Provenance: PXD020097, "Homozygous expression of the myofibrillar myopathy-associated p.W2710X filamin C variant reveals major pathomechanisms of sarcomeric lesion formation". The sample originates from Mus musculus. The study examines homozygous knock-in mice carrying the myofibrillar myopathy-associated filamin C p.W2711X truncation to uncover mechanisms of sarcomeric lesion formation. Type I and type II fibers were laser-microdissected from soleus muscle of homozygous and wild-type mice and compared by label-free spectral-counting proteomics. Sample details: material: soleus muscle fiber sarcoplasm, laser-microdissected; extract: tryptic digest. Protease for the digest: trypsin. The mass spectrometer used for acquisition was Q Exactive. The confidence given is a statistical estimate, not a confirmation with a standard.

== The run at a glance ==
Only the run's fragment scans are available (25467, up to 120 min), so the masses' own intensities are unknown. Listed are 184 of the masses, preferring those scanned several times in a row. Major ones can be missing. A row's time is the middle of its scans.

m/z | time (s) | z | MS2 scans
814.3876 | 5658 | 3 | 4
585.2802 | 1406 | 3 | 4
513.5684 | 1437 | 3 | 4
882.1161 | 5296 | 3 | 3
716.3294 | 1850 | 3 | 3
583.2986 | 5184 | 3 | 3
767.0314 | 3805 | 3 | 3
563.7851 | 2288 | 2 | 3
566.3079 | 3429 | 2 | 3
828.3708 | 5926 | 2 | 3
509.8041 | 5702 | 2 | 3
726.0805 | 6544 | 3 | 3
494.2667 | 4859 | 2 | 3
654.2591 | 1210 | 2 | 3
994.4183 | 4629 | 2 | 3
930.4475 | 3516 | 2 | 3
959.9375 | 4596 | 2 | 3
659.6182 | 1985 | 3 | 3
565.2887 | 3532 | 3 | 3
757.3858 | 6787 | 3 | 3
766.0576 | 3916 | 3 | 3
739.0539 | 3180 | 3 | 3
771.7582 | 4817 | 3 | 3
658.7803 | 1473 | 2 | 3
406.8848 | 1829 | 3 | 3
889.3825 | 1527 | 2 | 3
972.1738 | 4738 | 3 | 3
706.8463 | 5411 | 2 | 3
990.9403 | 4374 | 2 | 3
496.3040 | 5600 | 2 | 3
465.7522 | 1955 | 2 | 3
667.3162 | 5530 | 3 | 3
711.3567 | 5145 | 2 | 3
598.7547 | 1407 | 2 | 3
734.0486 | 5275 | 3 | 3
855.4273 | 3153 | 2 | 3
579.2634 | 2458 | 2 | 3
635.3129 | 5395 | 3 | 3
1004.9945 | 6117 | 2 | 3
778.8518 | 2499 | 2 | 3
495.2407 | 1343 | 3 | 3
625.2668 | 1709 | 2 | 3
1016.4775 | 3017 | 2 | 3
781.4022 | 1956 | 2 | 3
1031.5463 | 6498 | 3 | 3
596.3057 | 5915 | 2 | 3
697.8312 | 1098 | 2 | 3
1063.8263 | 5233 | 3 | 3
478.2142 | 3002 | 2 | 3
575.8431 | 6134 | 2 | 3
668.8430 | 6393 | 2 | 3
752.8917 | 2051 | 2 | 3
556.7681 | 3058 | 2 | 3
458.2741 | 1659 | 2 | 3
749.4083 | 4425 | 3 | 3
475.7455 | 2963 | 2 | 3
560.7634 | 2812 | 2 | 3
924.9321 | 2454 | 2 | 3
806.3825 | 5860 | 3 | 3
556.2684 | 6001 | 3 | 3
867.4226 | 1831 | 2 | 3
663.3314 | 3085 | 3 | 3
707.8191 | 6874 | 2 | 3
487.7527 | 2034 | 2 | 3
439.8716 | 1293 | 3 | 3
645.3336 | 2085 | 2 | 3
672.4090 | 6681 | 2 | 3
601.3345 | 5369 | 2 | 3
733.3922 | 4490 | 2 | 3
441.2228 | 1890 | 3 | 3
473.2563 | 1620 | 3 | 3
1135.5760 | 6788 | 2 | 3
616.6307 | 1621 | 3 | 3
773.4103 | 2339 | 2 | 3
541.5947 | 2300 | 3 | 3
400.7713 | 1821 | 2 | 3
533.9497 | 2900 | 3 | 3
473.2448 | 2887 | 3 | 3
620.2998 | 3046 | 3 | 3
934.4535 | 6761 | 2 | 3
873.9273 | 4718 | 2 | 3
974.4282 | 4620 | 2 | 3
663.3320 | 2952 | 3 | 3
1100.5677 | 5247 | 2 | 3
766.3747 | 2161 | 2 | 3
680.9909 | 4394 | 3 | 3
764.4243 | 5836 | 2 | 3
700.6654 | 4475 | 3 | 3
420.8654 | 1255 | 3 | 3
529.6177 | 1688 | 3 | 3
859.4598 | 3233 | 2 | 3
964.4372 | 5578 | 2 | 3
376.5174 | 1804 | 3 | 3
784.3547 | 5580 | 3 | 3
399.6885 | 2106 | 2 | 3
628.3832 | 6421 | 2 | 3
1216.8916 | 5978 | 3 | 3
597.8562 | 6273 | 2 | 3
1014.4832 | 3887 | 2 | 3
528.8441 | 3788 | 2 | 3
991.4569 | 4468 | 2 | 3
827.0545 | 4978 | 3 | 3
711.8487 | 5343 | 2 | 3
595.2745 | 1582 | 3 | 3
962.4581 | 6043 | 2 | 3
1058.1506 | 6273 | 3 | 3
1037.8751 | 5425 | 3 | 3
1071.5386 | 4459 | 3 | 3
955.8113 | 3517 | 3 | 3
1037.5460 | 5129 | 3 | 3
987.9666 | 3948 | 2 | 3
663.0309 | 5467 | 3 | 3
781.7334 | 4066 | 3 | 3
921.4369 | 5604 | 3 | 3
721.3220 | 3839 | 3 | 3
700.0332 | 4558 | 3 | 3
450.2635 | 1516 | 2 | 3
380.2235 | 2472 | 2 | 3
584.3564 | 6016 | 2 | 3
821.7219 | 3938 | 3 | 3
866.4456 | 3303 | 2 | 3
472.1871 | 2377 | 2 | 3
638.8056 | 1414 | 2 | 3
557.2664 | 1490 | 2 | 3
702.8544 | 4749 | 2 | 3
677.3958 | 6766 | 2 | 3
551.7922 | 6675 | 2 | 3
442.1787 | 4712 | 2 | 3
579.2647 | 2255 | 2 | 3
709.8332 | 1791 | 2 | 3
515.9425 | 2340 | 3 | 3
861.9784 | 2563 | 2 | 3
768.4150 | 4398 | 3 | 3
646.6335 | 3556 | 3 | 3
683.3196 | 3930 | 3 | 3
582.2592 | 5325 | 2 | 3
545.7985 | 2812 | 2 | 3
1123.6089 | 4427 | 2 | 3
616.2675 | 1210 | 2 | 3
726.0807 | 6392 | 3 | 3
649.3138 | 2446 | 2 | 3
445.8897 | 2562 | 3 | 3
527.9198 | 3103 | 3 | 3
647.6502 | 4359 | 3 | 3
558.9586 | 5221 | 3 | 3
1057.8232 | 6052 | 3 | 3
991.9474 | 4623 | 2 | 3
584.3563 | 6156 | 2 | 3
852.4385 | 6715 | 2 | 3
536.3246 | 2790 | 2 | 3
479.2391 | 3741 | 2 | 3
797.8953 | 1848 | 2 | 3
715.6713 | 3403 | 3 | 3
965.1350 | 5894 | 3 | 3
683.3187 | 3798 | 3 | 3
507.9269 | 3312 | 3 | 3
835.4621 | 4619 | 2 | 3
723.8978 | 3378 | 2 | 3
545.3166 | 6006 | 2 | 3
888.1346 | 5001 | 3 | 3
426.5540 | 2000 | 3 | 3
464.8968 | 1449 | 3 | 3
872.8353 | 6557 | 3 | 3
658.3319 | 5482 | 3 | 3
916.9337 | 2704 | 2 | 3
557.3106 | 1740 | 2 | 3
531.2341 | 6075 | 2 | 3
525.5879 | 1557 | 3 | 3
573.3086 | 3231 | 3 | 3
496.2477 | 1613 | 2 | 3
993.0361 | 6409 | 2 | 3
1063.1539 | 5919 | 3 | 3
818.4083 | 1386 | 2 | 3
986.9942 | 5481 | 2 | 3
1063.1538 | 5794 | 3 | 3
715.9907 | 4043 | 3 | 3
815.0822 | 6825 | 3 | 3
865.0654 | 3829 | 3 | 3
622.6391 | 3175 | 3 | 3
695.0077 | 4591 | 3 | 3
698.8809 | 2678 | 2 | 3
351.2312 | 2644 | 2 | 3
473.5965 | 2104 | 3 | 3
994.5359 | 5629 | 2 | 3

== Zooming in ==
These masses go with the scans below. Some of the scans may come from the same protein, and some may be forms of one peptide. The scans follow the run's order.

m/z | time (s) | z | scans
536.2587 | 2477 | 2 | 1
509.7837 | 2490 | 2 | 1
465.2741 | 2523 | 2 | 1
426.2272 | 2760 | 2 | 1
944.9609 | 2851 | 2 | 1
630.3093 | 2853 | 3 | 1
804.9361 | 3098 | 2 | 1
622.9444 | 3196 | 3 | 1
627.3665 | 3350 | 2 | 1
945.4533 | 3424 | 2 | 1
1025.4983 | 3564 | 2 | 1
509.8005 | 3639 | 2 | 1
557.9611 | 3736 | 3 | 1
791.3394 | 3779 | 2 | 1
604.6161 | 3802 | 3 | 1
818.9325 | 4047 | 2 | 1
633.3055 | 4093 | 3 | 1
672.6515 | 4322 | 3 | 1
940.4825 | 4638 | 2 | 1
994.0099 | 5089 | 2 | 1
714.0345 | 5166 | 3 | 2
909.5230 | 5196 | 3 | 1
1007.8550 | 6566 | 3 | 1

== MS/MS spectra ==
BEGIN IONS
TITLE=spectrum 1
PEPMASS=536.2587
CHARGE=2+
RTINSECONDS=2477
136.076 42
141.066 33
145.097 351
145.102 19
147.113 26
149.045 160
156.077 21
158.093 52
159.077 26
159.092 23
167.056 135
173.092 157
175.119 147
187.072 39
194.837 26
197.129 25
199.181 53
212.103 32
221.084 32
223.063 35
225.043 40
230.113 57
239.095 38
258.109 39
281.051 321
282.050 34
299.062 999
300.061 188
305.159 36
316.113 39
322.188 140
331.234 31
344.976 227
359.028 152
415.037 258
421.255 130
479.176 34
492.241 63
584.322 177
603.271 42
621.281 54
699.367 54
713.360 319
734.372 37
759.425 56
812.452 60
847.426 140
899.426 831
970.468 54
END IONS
Fragment ions:
m/z 175.119: y1 +R
m/z 322.188: y2 +F
m/z 421.255: y3 +V
m/z 584.322: y4 +Y
m/z 713.360: y5 +E
m/z 899.426: y7 +GE
m/z 970.468: y8 +A
m/z 173.092: b2 +TA
m/z 230.113: b3 +G
m/z 158.093: y1-NH3
m/z 305.159: y2-NH3
m/z 212.103: b3-H2O
m/z 145.097: a2
m/z 159.077: internal-GE-CO
m/z 187.072: internal-GE
m/z 258.109: internal-AGE
m/z 316.113: internal-GEE
m/z 479.176: internal-GEEY
m/z 136.076: imm. Y
Assignment: TAGEEYVFR [secure, 99%]
Protein: Titin (Ttn, A2ASS6)

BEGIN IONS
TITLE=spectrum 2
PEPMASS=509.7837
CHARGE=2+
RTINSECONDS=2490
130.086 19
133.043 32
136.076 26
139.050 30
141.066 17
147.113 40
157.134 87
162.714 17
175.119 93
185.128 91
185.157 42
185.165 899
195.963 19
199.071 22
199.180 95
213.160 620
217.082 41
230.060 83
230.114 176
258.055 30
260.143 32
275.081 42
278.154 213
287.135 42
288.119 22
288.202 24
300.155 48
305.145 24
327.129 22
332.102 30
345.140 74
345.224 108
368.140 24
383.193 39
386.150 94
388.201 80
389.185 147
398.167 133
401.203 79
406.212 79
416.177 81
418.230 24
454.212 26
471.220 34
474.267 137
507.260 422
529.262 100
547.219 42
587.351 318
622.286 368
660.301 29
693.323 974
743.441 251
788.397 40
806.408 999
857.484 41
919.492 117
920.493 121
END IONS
Fragment ions:
m/z 147.113: y1 +K
m/z 278.154: y2 +M
m/z 406.212: y3 +Q
m/z 507.260: y4 +T
m/z 622.286: y5 +D
m/z 693.323: y6 +A
m/z 806.408: y7 +I
m/z 919.492: y8 +L
m/z 213.160: b2 +VL
m/z 130.086: y1-NH3
m/z 260.143: y2-H2O
m/z 388.201: y3-H2O
m/z 389.185: y3-NH3
m/z 788.397: y7-H2O
m/z 185.165: a2
m/z 157.134: internal-IA-CO
m/z 185.128: internal-IA
m/z 199.071: internal-DT-H2O
m/z 217.082: internal-DT
m/z 230.114: internal-TQ
m/z 288.119: internal-ADT
m/z 300.155: internal-IAD
m/z 327.129: internal-DTQ-H2O
m/z 345.140: internal-DTQ
m/z 401.203: internal-IADT
m/z 416.177: internal-ADTQ
m/z 920.493: y8 M+1
Assignment: VLIADTQMK [secure, 99%]
Protein: Titin (Ttn, A2ASS6)
Apparently also in the isolation window: C[Carbamidomethyl]NGVLEGIR [z=2] - y1 175.119, b2 275.081, y2 288.202, b3 332.102, y3 345.224, y4 474.267, y5 587.351, y7 743.441, y8 857.484

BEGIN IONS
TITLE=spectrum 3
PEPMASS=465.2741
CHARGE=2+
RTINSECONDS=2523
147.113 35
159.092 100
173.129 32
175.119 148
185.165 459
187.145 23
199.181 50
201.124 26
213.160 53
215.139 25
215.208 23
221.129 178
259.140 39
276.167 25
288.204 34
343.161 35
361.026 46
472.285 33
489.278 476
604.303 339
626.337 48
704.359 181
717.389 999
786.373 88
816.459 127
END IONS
Fragment ions:
m/z 175.119: y1 +R
m/z 276.167: y2 +T
m/z 489.278: y4 +NV
m/z 604.303: y5 +D
m/z 717.389: y6 +I
m/z 816.459: y7 +V
m/z 213.160: b2 +LV
m/z 259.140: y2-NH3
m/z 185.165: a2
m/z 173.129: internal-VT-CO
m/z 201.124: internal-VT
m/z 343.161: internal-IDN
Assignment: LVIDNVTR [secure, 99%]
Protein: Titin (Ttn, A2ASS6)

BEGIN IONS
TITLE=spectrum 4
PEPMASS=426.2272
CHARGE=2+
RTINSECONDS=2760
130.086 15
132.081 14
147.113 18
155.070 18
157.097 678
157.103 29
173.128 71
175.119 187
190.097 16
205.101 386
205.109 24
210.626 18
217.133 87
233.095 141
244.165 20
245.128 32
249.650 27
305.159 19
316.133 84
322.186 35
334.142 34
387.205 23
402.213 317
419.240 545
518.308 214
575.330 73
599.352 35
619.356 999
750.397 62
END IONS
Fragment ions:
m/z 175.119: y1 +R
m/z 322.186: y2 +F
m/z 419.240: y3 +P
m/z 518.308: y4 +V
m/z 619.356: y5 +T
m/z 750.397: y6 +M
m/z 233.095: b2 +TM
m/z 334.142: b3 +T
m/z 305.159: y2-NH3
m/z 402.213: y3-NH3
m/z 316.133: b3-H2O
m/z 205.101: a2
m/z 217.133: internal-PF-CO
m/z 245.128: internal-PF
Assignment: TMTVPFR [secure, 99%]
Protein: Titin (Ttn, A2ASS6)

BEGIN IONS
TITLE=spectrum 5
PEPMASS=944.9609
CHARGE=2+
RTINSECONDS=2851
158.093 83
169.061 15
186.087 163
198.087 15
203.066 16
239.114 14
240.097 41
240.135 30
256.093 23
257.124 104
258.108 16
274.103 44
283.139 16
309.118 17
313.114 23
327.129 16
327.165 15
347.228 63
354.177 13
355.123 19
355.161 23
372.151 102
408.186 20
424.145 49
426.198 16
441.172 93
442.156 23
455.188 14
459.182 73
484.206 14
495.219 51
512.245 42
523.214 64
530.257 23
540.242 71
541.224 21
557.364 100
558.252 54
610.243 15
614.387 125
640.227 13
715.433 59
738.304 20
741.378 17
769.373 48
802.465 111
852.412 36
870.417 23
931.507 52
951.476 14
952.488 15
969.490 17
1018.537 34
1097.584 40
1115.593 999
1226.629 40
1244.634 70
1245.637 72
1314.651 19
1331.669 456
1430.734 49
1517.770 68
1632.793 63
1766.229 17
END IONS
Fragment ions:
m/z 347.228: y3 +TVK
m/z 557.364: y5 +PI
m/z 614.387: y6 +G
m/z 715.433: y7 +T
m/z 802.465: y8 +S
m/z 931.507: y9 +E
m/z 1018.537: y10 +S
m/z 1115.593: y11 +P
m/z 1244.634: y12 +E
m/z 1331.669: y13 +S
m/z 1430.734: y14 +V
m/z 1517.770: y15 +S
m/z 1632.793: y16 +D
m/z 852.412: y17(2+) +A
m/z 186.087: b2 +NA
m/z 257.124: b3 +A
m/z 372.151: b4 +D
m/z 459.182: b5 +S
m/z 558.252: b6 +V
m/z 1097.584: y11-H2O
m/z 1226.629: y12-H2O
m/z 1314.651: y13-NH3
m/z 169.061: b2-NH3
m/z 239.114: b3-H2O
m/z 240.097: b3-NH3
m/z 355.123: b4-NH3
m/z 441.172: b5-H2O
m/z 442.156: b5-NH3
m/z 540.242: b6-H2O
m/z 541.224: b6-NH3
m/z 158.093: a2
m/z 530.257: a6
m/z 203.066: internal-DS
m/z 256.093: internal-ADS-H2O
m/z 258.108: internal-AAD
m/z 274.103: internal-ADS
m/z 1245.637: y12 M+1
Assignment: NAADSVSEPSESTGPITVK [secure, 99%]
Protein: Titin (Ttn, A2ASS6)

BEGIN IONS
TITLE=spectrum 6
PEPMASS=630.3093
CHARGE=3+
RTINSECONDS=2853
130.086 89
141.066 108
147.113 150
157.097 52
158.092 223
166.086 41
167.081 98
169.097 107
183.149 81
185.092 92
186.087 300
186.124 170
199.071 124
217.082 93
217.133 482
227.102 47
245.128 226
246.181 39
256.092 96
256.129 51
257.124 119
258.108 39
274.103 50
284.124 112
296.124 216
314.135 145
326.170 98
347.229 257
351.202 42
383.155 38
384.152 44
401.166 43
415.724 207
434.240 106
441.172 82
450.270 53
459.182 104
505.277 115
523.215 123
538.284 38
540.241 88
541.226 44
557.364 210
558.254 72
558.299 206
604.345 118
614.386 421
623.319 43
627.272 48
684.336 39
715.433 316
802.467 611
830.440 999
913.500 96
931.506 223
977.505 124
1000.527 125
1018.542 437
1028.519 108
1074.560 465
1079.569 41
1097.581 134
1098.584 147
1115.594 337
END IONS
Same neutral mass as scan 5, in a different charge state and at about the same time. Recurring here: scan 5's y3, y5, y6, y7, y8, y9, y10 and y11.
Fragment ions:
m/z 147.113: y1 +K
m/z 246.181: y2 +V
m/z 347.229: y3 +T
m/z 557.364: y5 +PI
m/z 614.386: y6 +G
m/z 715.433: y7 +T
m/z 802.467: y8 +S
m/z 931.506: y9 +E
m/z 1018.542: y10 +S
m/z 1115.594: y11 +P
m/z 558.299: y11(2+)
m/z 186.087: b2 +NA
m/z 257.124: b3 +A
m/z 459.182: b5 +DS
m/z 558.254: b6 +V
m/z 130.086: y1-NH3
m/z 913.500: y9-H2O
m/z 1000.527: y10-H2O
m/z 1097.581: y11-H2O
m/z 441.172: b5-H2O
m/z 540.241: b6-H2O
m/z 541.226: b6-NH3
m/z 627.272: b7-H2O
m/z 158.092: a2
m/z 157.097: internal-PS-CO
m/z 167.081: internal-PS-H2O
m/z 185.092: internal-PS
m/z 199.071: internal-SE-H2O
m/z 217.082: internal-SE
m/z 227.102: internal-EP
m/z 256.092: internal-ADS-H2O
m/z 256.129: internal-TGP
m/z 258.108: internal-AAD
m/z 274.103: internal-ADS
m/z 296.124: internal-SEP-H2O
m/z 314.135: internal-SEP
m/z 401.166: internal-SEPS
m/z 1098.584: y11-H2O M+1
Assignment: NAADSVSEPSESTGPITVK [secure, 99%]
Protein: Titin (Ttn, A2ASS6)

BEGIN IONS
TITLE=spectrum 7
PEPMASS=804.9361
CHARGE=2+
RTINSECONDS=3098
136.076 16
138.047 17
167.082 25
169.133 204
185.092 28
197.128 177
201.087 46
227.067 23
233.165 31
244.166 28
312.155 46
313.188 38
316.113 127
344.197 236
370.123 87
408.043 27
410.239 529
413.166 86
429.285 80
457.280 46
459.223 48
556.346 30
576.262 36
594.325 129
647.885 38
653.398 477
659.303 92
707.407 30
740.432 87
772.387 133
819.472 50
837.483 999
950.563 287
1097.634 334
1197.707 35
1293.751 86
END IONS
Fragment ions:
m/z 244.166: y2 +PK
m/z 556.346: y5 +PSK
m/z 653.398: y6 +P
m/z 740.432: y7 +S
m/z 837.483: y8 +P
m/z 950.563: y9 +L
m/z 1097.634: y10 +F
m/z 1293.751: y12 +PV
m/z 201.087: b2 +AE
m/z 316.113: b3 +D
m/z 413.166: b4 +P
m/z 659.303: b6 +VF
m/z 772.387: b7 +L
m/z 819.472: y8-H2O
m/z 410.239: y8-H2O(2+)
m/z 167.082: internal-PS-H2O
m/z 169.133: internal-PV-CO
m/z 185.092: internal-PS
m/z 197.128: internal-PV
m/z 312.155: internal-DPV
m/z 313.188: internal-PSK
m/z 344.197: internal-PVF
m/z 457.280: internal-PVFL
m/z 459.223: internal-DPVF
m/z 594.325: internal-PSPPSK
Assignment: AEDPVFLPSPPSKPK [secure, 99%]
Protein: Titin (Ttn, A2ASS6)

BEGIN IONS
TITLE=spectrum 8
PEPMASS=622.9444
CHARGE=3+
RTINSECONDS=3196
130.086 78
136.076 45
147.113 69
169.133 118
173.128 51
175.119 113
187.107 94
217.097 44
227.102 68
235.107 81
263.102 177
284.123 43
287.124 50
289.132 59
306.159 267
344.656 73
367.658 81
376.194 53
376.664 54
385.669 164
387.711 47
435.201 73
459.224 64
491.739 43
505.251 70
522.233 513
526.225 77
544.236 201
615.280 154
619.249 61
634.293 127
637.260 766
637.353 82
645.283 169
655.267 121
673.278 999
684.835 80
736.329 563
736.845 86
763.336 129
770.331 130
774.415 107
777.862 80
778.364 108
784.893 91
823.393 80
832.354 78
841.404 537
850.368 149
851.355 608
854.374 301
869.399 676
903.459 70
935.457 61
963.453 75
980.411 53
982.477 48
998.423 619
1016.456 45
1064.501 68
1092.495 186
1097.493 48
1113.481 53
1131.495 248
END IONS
Fragment ions:
m/z 175.119: y1 +R
m/z 306.159: y2 +M
m/z 435.201: y3 +E
m/z 522.233: y4 +S
m/z 637.260: y5 +D
m/z 736.329: y6 +V
m/z 851.355: y7 +D
m/z 998.423: y8 +F
m/z 1097.493: y9 +V
m/z 544.236: b4
m/z 673.278: b5 +E
m/z 770.331: b6 +P
m/z 385.669: b6(2+)
m/z 869.399: b7 +V
m/z 1131.495: b9 +FD
m/z 289.132: y2-NH3
m/z 619.249: y5-H2O
m/z 980.411: y8-H2O
m/z 526.225: b4-H2O
m/z 655.267: b5-H2O
m/z 376.664: b6-H2O(2+)
m/z 1113.481: b9-H2O
m/z 645.283: a5
m/z 841.404: a7
m/z 227.102: internal-EP
m/z 235.107: internal-FD-CO
m/z 263.102: internal-FD
m/z 459.224: internal-PVFD
Assignment: EREEEPVFDVDSEMR [secure, 99%]
Protein: Titin (Ttn, A2ASS6)

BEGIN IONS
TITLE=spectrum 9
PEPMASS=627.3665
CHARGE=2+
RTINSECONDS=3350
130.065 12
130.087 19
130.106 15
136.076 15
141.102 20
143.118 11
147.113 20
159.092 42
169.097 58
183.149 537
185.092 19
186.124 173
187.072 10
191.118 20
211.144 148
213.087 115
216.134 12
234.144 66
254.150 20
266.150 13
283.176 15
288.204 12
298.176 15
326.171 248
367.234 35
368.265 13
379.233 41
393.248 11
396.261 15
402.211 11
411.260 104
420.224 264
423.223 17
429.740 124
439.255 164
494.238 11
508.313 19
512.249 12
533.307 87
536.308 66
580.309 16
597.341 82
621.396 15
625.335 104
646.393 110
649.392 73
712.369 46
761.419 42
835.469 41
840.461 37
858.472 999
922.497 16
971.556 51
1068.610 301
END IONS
Fragment ions:
m/z 147.113: y1 +K
m/z 234.144: y2 +S
m/z 420.224: y3 +W
m/z 533.307: y4 +I
m/z 646.393: y5 +I
m/z 761.419: y6 +D
m/z 858.472: y7 +P
m/z 429.740: y7(2+)
m/z 971.556: y8 +I
m/z 1068.610: y9 +P
m/z 186.124: b2 +GK
m/z 283.176: b3 +P
m/z 396.261: b4 +I
m/z 130.087: y1-NH3
m/z 216.134: y2-H2O
m/z 402.211: y3-H2O
m/z 840.461: y7-H2O
m/z 169.097: b2-NH3
m/z 266.150: b3-NH3
m/z 379.233: b4-NH3
m/z 368.265: a4
m/z 183.149: internal-PI-CO
m/z 185.092: internal-PD-CO
m/z 211.144: internal-PI
m/z 213.087: internal-PD
m/z 326.171: internal-IPD
m/z 423.223: internal-PIPD
m/z 439.255: internal-IPDI
m/z 536.308: internal-PIPDI
m/z 625.335: internal-PDIIW
m/z 649.392: internal-PIPDII
m/z 712.369: internal-PDIIWS
m/z 159.092: imm. W
Assignment: GKPIPDIIWSK [secure, 99%]
Protein: Titin (Ttn, A2ASS6)

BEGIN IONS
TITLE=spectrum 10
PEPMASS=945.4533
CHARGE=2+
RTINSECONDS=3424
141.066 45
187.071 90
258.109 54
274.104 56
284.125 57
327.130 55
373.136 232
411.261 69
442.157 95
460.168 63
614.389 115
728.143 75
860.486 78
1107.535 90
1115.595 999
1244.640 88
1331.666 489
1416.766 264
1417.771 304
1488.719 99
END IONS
Relative to scan 5, this peptide measures about 0.98 Da heavier. The peaks in common include that scan's y6, y11, y12 and y13. Shifted by that mass: that scan's b2 to 187.071, b3 to 258.109, b4 to 373.136, b5 to 460.168.
Fragment ions:
m/z 614.389: y6
m/z 1115.595: y11
m/z 1244.640: y12 +E
m/z 1331.666: y13 +S
m/z 187.071: b2 +N[Deamidated]A
m/z 258.109: b3 +A
m/z 373.136: b4 +D
m/z 460.168: b5 +S
m/z 442.157: b5-H2O
m/z 274.104: internal-ADS
m/z 411.261: internal-PITV
Assignment: N[Deamidated]AADSVSEPSESTGPITVK [probable, 90%]
Protein: Titin (Ttn, A2ASS6)

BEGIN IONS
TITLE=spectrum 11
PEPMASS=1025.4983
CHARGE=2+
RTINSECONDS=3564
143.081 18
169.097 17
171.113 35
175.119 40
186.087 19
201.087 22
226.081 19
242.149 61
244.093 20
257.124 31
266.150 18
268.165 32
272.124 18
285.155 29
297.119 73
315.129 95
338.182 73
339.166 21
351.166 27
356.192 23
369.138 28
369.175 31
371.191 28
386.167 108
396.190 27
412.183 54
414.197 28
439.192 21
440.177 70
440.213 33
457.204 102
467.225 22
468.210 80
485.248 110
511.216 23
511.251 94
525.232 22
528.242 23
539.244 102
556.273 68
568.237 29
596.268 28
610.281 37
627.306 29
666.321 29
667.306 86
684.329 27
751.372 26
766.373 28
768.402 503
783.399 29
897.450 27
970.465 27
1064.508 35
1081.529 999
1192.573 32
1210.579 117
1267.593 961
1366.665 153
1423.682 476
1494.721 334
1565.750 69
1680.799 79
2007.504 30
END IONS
Fragment ions:
m/z 175.119: y1 +R
m/z 338.182: y2 +Y
m/z 485.248: y3 +F
m/z 768.402: y6 +PSV
m/z 897.450: y7 +E
m/z 1081.529: y9 +PS
m/z 1210.579: y10 +E
m/z 1267.593: y11 +G
m/z 1366.665: y12 +V
m/z 1423.682: y13 +G
m/z 1494.721: y14 +A
m/z 171.113: b2 +VA
m/z 242.149: b3 +A
m/z 371.191: b4 +E
m/z 556.273: b6 +NA
m/z 627.306: b7 +A
m/z 684.329: b8 +G
m/z 783.399: b9 +V
m/z 1565.750: b17
m/z 751.372: y6-NH3
m/z 1064.508: y9-NH3
m/z 1192.573: y10-H2O
m/z 467.225: b5-H2O
m/z 468.210: b5-NH3
m/z 539.244: b6-NH3
m/z 610.281: b7-NH3
m/z 666.321: b8-H2O
m/z 667.306: b8-NH3
m/z 766.373: b9-NH3
m/z 143.081: internal-AA
m/z 186.087: internal-NA
m/z 201.087: internal-AE
m/z 226.081: internal-EN-H2O
m/z 244.093: internal-EN
m/z 257.124: internal-NAA
m/z 272.124: internal-AAE
m/z 285.155: internal-AGVG
m/z 297.119: internal-AEN-H2O
m/z 315.129: internal-AEN
m/z 386.167: internal-AAEN
Assignment: VAAENAAGVGEPSEPSVFYR [secure, 99%]
Protein: Titin (Ttn, A2ASS6)

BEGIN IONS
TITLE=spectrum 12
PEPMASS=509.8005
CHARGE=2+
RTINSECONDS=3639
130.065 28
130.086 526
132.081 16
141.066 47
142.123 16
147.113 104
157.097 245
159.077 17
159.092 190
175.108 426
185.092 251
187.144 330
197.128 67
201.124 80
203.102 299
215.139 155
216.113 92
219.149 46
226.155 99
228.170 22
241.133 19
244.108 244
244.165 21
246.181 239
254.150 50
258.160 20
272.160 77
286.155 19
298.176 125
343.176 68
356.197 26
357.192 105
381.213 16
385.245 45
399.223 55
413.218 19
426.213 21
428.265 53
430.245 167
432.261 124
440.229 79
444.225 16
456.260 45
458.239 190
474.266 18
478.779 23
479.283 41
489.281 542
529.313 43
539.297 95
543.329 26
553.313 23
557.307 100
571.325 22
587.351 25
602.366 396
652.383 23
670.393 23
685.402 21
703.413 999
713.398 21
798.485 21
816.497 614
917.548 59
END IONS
Fragment ions:
m/z 147.113: y1 +K
m/z 246.181: y2 +V
m/z 432.261: y3 +W
m/z 489.281: y4 +G
m/z 602.366: y5 +I
m/z 703.413: y6 +T
m/z 816.497: y7 +I
m/z 917.548: y8 +T
m/z 203.102: b2 +TT
m/z 130.086: y1-NH3
m/z 228.170: y2-H2O
m/z 685.402: y6-H2O
m/z 798.485: y7-H2O
m/z 185.092: b2-H2O
m/z 298.176: b3-H2O
m/z 399.223: b4-H2O
m/z 175.108: a2
m/z 187.144: internal-TI-CO
m/z 197.128: internal-TI-H2O
m/z 215.139: internal-TI
m/z 216.113: internal-GW-CO
m/z 244.108: internal-GW
m/z 254.150: internal-TIG-H2O
m/z 258.160: internal-WV-CO
m/z 272.160: internal-TIG
m/z 286.155: internal-WV
m/z 343.176: internal-GWV
m/z 357.192: internal-IGW
m/z 385.245: internal-ITIG
m/z 456.260: internal-IGWV
m/z 458.239: internal-TIGW
m/z 159.092: imm. W
Assignment: TTITIGWVK [secure, 99%]
Protein: Titin (Ttn, A2ASS6)

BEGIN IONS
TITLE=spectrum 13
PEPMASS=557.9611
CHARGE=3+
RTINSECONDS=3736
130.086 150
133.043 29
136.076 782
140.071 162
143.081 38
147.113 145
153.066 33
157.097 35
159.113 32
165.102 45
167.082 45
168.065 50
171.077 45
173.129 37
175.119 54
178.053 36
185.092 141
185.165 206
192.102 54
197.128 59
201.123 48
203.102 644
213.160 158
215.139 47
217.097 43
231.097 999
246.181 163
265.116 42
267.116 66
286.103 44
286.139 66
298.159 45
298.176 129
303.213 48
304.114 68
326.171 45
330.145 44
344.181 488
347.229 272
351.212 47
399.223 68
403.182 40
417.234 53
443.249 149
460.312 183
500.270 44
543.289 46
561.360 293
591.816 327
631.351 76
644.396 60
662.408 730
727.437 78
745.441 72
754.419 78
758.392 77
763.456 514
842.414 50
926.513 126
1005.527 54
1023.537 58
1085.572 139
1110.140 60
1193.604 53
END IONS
Fragment ions:
m/z 147.113: y1 +K
m/z 246.181: y2 +V
m/z 347.229: y3 +T
m/z 460.312: y4 +L
m/z 561.360: y5 +T
m/z 662.408: y6 +T
m/z 763.456: y7 +T
m/z 926.513: y8 +Y
m/z 231.097: b2 +TE
m/z 344.181: b3 +I
m/z 443.249: b4 +V
m/z 130.086: y1-NH3
m/z 644.396: y6-H2O
m/z 745.441: y7-H2O
m/z 1023.537: y9-H2O
m/z 326.171: b3-H2O
m/z 203.102: a2
m/z 173.129: internal-TV-CO
m/z 185.165: internal-IV-CO
m/z 197.128: internal-TL-H2O
m/z 201.123: internal-TV
m/z 213.160: internal-IV
m/z 215.139: internal-TL
m/z 265.116: internal-YT
m/z 286.103: internal-STD-H2O
m/z 304.114: internal-STD
m/z 403.182: internal-VSTD
m/z 417.234: internal-TTTL
m/z 136.076: imm. Y
Assignment: TEIVSTDYTTTLTVK [secure, 99%]
Protein: Titin (Ttn, A2ASS6)

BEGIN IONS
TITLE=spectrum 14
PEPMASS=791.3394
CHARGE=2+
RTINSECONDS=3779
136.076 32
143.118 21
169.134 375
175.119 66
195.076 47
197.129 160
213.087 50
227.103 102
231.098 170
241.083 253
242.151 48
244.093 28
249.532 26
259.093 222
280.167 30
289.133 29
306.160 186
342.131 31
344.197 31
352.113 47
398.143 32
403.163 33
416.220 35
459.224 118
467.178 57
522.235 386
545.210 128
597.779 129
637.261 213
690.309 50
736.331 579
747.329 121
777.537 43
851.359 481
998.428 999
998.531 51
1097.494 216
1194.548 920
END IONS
Relative to scan 8, the neutral mass is about 285.15 Da lighter. Recurring here: scan 8's y1, y2, y4, y5, y6, y7, y8 and y9. Moved by the same mass: that scan's b4 to 259.093 (b2 here).
Fragment ions:
m/z 175.119: y1 +R
m/z 306.160: y2 +M
m/z 522.235: y4 +SE
m/z 637.261: y5 +D
m/z 736.331: y6 +V
m/z 851.359: y7 +D
m/z 998.428: y8 +F
m/z 1097.494: y9 +V
m/z 1194.548: y10 +P
m/z 597.779: y10(2+)
m/z 259.093: b2 +EE
m/z 289.133: y2-NH3
m/z 241.083: b2-H2O
m/z 467.178: b4-H2O
m/z 231.098: a2
m/z 169.134: internal-PV-CO
m/z 197.129: internal-PV
m/z 227.103: internal-EP
m/z 344.197: internal-PVF
m/z 459.224: internal-PVFD
Assignment: EEEPVFDVDSEMR [secure, 99%]
Protein: Titin (Ttn, A2ASS6)

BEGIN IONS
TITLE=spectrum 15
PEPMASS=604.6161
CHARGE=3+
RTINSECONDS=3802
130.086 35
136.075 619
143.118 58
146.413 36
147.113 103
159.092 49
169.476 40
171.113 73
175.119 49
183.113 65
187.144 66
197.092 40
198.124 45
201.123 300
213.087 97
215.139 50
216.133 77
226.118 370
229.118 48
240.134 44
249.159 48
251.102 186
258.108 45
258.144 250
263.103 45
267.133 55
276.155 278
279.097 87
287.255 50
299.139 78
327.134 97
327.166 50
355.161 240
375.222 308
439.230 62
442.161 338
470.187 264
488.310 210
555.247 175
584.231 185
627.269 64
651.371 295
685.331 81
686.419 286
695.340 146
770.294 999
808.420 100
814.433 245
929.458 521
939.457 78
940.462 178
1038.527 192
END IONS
Fragment ions:
m/z 147.113: y1 +K
m/z 276.155: y2 +E
m/z 375.222: y3 +V
m/z 488.310: y4 +I
m/z 651.371: y5 +Y
m/z 814.433: y6 +Y
m/z 929.458: y7 +D
m/z 226.118: b2 +PQ
m/z 355.161: b3 +E
m/z 470.187: b4 +D
m/z 584.231: b6 +GG
m/z 770.294: b8 +AD
m/z 130.086: y1-NH3
m/z 258.144: y2-H2O
m/z 198.124: a2
m/z 327.166: a3
m/z 201.123: internal-DI-CO
m/z 229.118: internal-DI
m/z 251.102: internal-DY-CO
m/z 258.108: internal-QE
m/z 279.097: internal-DY
m/z 299.139: internal-YY-CO
m/z 327.134: internal-YY
m/z 442.161: internal-DYY
m/z 555.247: internal-IDYY
m/z 136.075: imm. Y
Assignment: PQEDGGADIDYYIVEK [secure, 99%]
Protein: Titin (Ttn, A2ASS6)

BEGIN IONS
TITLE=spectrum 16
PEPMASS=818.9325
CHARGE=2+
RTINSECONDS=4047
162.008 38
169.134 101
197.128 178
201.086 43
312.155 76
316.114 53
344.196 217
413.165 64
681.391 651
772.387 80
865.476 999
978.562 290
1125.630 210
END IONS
Relative to scan 7, this peptide measures about 27.99 Da heavier. The peaks in common include scan 7's b2, b3, b4 and b7. Shifted by that mass: scan 7's y6 to 681.391, y8 to 865.476, y9 to 978.562, y10 to 1125.630.
Fragment ions:
m/z 681.391: y6
m/z 865.476: y8 +PS
m/z 978.562: y9 +L
m/z 1125.630: y10 +F
m/z 201.086: b2 +AE
m/z 316.114: b3 +D
m/z 413.165: b4 +P
m/z 772.387: b7 +VFL
m/z 169.134: internal-PV-CO
m/z 197.128: internal-PV
m/z 312.155: internal-DPV
m/z 344.196: internal-PVF
Assignment: AEDPVFLPSPPSK[Formyl]PK [probable, 85%]
Protein: Titin (Ttn, A2ASS6)

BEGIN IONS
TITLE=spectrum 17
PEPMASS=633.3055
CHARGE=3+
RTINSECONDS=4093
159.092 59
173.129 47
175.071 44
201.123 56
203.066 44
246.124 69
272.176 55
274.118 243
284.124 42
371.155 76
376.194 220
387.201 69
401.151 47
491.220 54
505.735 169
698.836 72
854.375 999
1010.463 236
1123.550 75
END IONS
Fragment ions:
m/z 376.194: y4
m/z 491.220: y5 +D
m/z 854.375: y8 +PEH
m/z 1010.463: y9 +K[Formyl]
m/z 505.735: y9(2+)
m/z 1123.550: y10 +L
m/z 698.836: y12(2+) +SW
m/z 203.066: b2 +DS
m/z 284.124: b3-H2O
m/z 371.155: b4-H2O
m/z 175.071: a2
m/z 173.129: internal-SL-CO
m/z 201.123: internal-SL
m/z 246.124: internal-SW-CO
m/z 274.118: internal-SW
m/z 387.201: internal-LSW
m/z 159.092: imm. W
Assignment: DSVSLSWLK[Formyl]PEHDGGSR [uncertain, 40%]
Protein: Titin (Ttn, A2ASS6), if the peptide is right

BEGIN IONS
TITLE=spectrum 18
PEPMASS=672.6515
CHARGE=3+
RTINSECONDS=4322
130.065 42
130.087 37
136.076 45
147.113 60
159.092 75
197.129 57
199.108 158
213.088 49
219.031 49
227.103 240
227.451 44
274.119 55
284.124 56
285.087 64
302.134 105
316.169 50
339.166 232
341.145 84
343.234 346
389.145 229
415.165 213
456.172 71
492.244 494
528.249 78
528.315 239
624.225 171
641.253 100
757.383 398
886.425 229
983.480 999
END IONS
Fragment ions:
m/z 147.113: y1 +K
m/z 343.234: y3 +PV
m/z 528.315: y6 +GGA
m/z 757.383: y8 +ND
m/z 886.425: y9 +E
m/z 983.480: y10 +P
m/z 492.244: y10(2+)
m/z 302.134: b3 +ETA
m/z 130.087: y1-NH3
m/z 213.088: b2-H2O
m/z 284.124: b3-H2O
m/z 415.165: b4-H2O
m/z 528.249: b5-H2O
m/z 197.129: internal-VP
m/z 199.108: internal-PE-CO
m/z 227.103: internal-PE
m/z 274.119: internal-SW
m/z 316.169: internal-AML
m/z 341.145: internal-PEN
m/z 389.145: internal-SWD
m/z 456.172: internal-PEND
m/z 159.092: imm. W
Assignment: ETAMLSWDVPENDGGAPVK [probable, 90%]
Protein: Titin (Ttn, A2ASS6)

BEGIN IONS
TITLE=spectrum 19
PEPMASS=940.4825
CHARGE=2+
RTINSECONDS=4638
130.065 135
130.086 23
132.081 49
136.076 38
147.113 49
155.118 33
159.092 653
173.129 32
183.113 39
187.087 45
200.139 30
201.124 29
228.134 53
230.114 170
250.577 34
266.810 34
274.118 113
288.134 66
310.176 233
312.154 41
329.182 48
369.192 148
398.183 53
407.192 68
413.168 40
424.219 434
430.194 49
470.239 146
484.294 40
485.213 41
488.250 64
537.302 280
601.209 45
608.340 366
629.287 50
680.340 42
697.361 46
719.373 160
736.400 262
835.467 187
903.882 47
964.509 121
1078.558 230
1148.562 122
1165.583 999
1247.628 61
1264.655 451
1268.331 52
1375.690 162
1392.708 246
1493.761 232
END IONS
Fragment ions:
m/z 147.113: y1 +K
m/z 310.176: y2 +Y
m/z 424.219: y3 +N
m/z 537.302: y4 +L
m/z 608.340: y5 +A
m/z 736.400: y6 +Q
m/z 835.467: y7 +V
m/z 964.509: y8 +E
m/z 1078.558: y9 +N
m/z 1165.583: y10 +S
m/z 1264.655: y11 +V
m/z 1392.708: y12 +Q
m/z 1493.761: y13 +T
m/z 201.124: b2 +LS
m/z 488.250: b4 +WT
m/z 130.086: y1-NH3
m/z 407.192: y3-NH3
m/z 719.373: y6-NH3
m/z 1148.562: y10-NH3
m/z 1247.628: y11-NH3
m/z 1375.690: y12-NH3
m/z 183.113: b2-H2O
m/z 369.192: b3-H2O
m/z 470.239: b4-H2O
m/z 697.361: b6-H2O
m/z 173.129: a2
m/z 200.139: internal-QV-CO
m/z 228.134: internal-QV
m/z 230.114: internal-TQ
m/z 274.118: internal-SW
m/z 288.134: internal-WT
m/z 329.182: internal-TQV
m/z 430.194: internal-VSNE
m/z 136.076: imm. Y
m/z 159.092: imm. W
Assignment: LSWTQVSNEVQALNYK [secure, 99%]
Protein: Titin (Ttn, A2ASS6)

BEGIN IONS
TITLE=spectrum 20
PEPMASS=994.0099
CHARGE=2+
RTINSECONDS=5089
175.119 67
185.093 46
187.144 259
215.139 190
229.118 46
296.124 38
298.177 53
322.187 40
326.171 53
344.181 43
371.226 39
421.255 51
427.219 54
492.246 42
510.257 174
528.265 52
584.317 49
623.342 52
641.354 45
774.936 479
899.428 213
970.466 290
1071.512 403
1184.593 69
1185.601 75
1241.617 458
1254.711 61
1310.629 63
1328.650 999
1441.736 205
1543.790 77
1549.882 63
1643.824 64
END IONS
Against scan 1, this peptide measures about 915.50 Da heavier. The peaks in common include scan 1's y1, y2, y3, y4, y7 and y8.
Fragment ions:
m/z 175.119: y1 +R
m/z 322.187: y2 +F
m/z 421.255: y3 +V
m/z 584.317: y4 +Y
m/z 899.428: y7 +GEE
m/z 970.466: y8 +A
m/z 1071.512: y9 +T
m/z 1184.593: y10 +L
m/z 1241.617: y11 +G
m/z 1328.650: y12 +S
m/z 1441.736: y13 +I
m/z 1643.824: y15 +TT
m/z 215.139: b2 +TL
m/z 344.181: b3 +E
m/z 1310.629: y12-H2O
m/z 326.171: b3-H2O
m/z 427.219: b4-H2O
m/z 528.265: b5-H2O
m/z 641.354: b6-H2O
m/z 187.144: a2
m/z 1185.601: y10 M+1
Assignment: TLETTISGLTAGEEYVFR [probable, 90%]
Protein: Titin (Ttn, A2ASS6)

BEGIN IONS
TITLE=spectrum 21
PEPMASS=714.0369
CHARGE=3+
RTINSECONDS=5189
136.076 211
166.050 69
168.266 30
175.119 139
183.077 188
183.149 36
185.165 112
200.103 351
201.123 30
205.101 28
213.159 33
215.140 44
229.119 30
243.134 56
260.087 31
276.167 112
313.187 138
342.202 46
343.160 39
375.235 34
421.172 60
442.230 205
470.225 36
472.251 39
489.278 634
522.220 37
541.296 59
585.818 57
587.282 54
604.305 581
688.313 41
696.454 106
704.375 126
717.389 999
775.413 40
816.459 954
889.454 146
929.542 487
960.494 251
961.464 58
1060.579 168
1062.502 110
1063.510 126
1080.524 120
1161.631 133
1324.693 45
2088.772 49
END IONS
Against scan 3, this peptide measures about 1210.56 Da heavier. Shared peaks include scan 3's y1, y2, y4, y5, y6 and y7.
Fragment ions:
m/z 175.119: y1 +R
m/z 276.167: y2 +T
m/z 375.235: y3 +V
m/z 489.278: y4 +N
m/z 604.305: y5 +D
m/z 717.389: y6 +I
m/z 816.459: y7 +V
m/z 929.542: y8 +L
m/z 1060.579: y9 +M
m/z 1161.631: y10 +T
m/z 1324.693: y11 +Y
m/z 200.103: b2 +AQ
m/z 313.187: b3 +I
m/z 442.230: b4 +E
m/z 541.296: b5 +V
m/z 1080.524: b10
m/z 472.251: y4-NH3
m/z 587.282: y5-NH3
m/z 183.077: b2-NH3
m/z 961.464: b9-H2O
m/z 1062.502: b10-H2O
m/z 185.165: internal-LV-CO
m/z 201.123: internal-VT
m/z 213.159: internal-LV
m/z 215.140: internal-IE-CO
m/z 229.119: internal-EV
m/z 243.134: internal-IE
m/z 342.202: internal-IEV
m/z 343.160: internal-IDN
m/z 136.076: imm. Y
m/z 1063.510: b10-H2O M+1
Assignment: AQIEVTSSYTMLVIDNVTR [secure, 99%]
Protein: Titin (Ttn, A2ASS6)

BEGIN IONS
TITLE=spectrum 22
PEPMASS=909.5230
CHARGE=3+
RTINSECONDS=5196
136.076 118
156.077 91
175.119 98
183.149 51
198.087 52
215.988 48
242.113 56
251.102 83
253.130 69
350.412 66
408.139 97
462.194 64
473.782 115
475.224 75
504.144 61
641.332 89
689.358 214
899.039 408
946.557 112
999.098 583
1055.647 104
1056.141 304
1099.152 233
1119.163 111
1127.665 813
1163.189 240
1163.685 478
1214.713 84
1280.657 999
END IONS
Fragment ions:
m/z 175.119: y1 +R
m/z 946.557: y9
m/z 473.782: y9(2+)
m/z 899.039: y17(2+)
m/z 999.098: y19(2+) +TV
m/z 1055.647: y20(2+) +I
m/z 1099.152: y21(2+) +S
m/z 1127.665: y22(2+) +G
m/z 1163.189: y23(2+) +A
m/z 1119.163: y22-NH3(2+)
m/z 1163.685: y23(2+) M+1
Assignment: VSNTAGSITVPITVIVLDRPGPPGPIR [probable, 90%]
Protein: Titin (Ttn, A2ASS6)

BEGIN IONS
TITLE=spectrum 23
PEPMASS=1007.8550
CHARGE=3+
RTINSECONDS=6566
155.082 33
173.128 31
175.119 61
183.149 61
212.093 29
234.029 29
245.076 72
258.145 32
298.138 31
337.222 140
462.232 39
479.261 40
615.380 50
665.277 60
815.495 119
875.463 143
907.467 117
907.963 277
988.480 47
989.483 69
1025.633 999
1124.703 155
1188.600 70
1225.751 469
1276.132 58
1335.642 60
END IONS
Fragment ions:
m/z 175.119: y1 +R
m/z 615.380: y5
m/z 815.495: y7 +TV
m/z 1025.633: y9 +PI
m/z 1124.703: y10 +V
m/z 1225.751: y11 +T
m/z 245.076: b2 +ED
m/z 665.277: b6
m/z 258.145: internal-VGT
Assignment: EDVGTYELC[Carbamidomethyl]VSNTAGSITVPITVIVLDR [probable, 90%]
Protein: Titin (Ttn, A2ASS6)

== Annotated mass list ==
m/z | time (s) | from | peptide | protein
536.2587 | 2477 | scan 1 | TAGEEYVFR | Ttn
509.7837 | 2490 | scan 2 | VLIADTQMK | Ttn
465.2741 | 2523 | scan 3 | LVIDNVTR | Ttn
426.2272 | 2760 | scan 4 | TMTVPFR | Ttn
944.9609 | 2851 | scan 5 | NAADSVSEPSESTGPITVK | Ttn
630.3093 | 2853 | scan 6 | NAADSVSEPSESTGPITVK | Ttn
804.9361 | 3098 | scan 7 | AEDPVFLPSPPSKPK | Ttn
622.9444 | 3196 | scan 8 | EREEEPVFDVDSEMR | Ttn
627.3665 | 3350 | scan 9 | GKPIPDIIWSK | Ttn
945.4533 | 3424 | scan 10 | N[Deamidated]AADSVSEPSESTGPITVK | Ttn
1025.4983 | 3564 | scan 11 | VAAENAAGVGEPSEPSVFYR | Ttn
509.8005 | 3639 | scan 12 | TTITIGWVK | Ttn
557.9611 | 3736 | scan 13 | TEIVSTDYTTTLTVK | Ttn
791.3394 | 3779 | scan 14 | EEEPVFDVDSEMR | Ttn
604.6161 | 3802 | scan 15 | PQEDGGADIDYYIVEK | Ttn
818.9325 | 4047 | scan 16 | AEDPVFLPSPPSK[Formyl]PK | Ttn
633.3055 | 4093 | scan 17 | DSVSLSWLK[Formyl]PEHDGGSR (only a guess) | Ttn, if the peptide is right
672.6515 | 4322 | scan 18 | ETAMLSWDVPENDGGAPVK | Ttn
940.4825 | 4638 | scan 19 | LSWTQVSNEVQALNYK | Ttn
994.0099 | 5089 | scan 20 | TLETTISGLTAGEEYVFR | Ttn
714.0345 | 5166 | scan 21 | AQIEVTSSYTMLVIDNVTR | Ttn
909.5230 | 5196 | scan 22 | VSNTAGSITVPITVIVLDRPGPPGPIR | Ttn
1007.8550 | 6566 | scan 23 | EDVGTYELC[Carbamidomethyl]VSNTAGSITVPITVIVLDR | Ttn

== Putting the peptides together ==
- Scans 1, 2, 3, 4, 5, 6, 7, 8, 9, 10, 11, 12, 13, 14, 15, 16, 18, 19, 20, 21, 22 and 23: 19 peptides of Titin (Ttn, A2ASS6). These scans cover residues 26522-26532, 26636-26651, 26765-26784, 26941-26959, 27139-27156, 27249-27284, 27428-27436, 27552-27570, 27625-27639, 27696-27711, 27866-27880, 27887-27895, 27968-27982, 27994-28000 and 28081-28099 of its 35213 residues. Scan 17 may belong here too.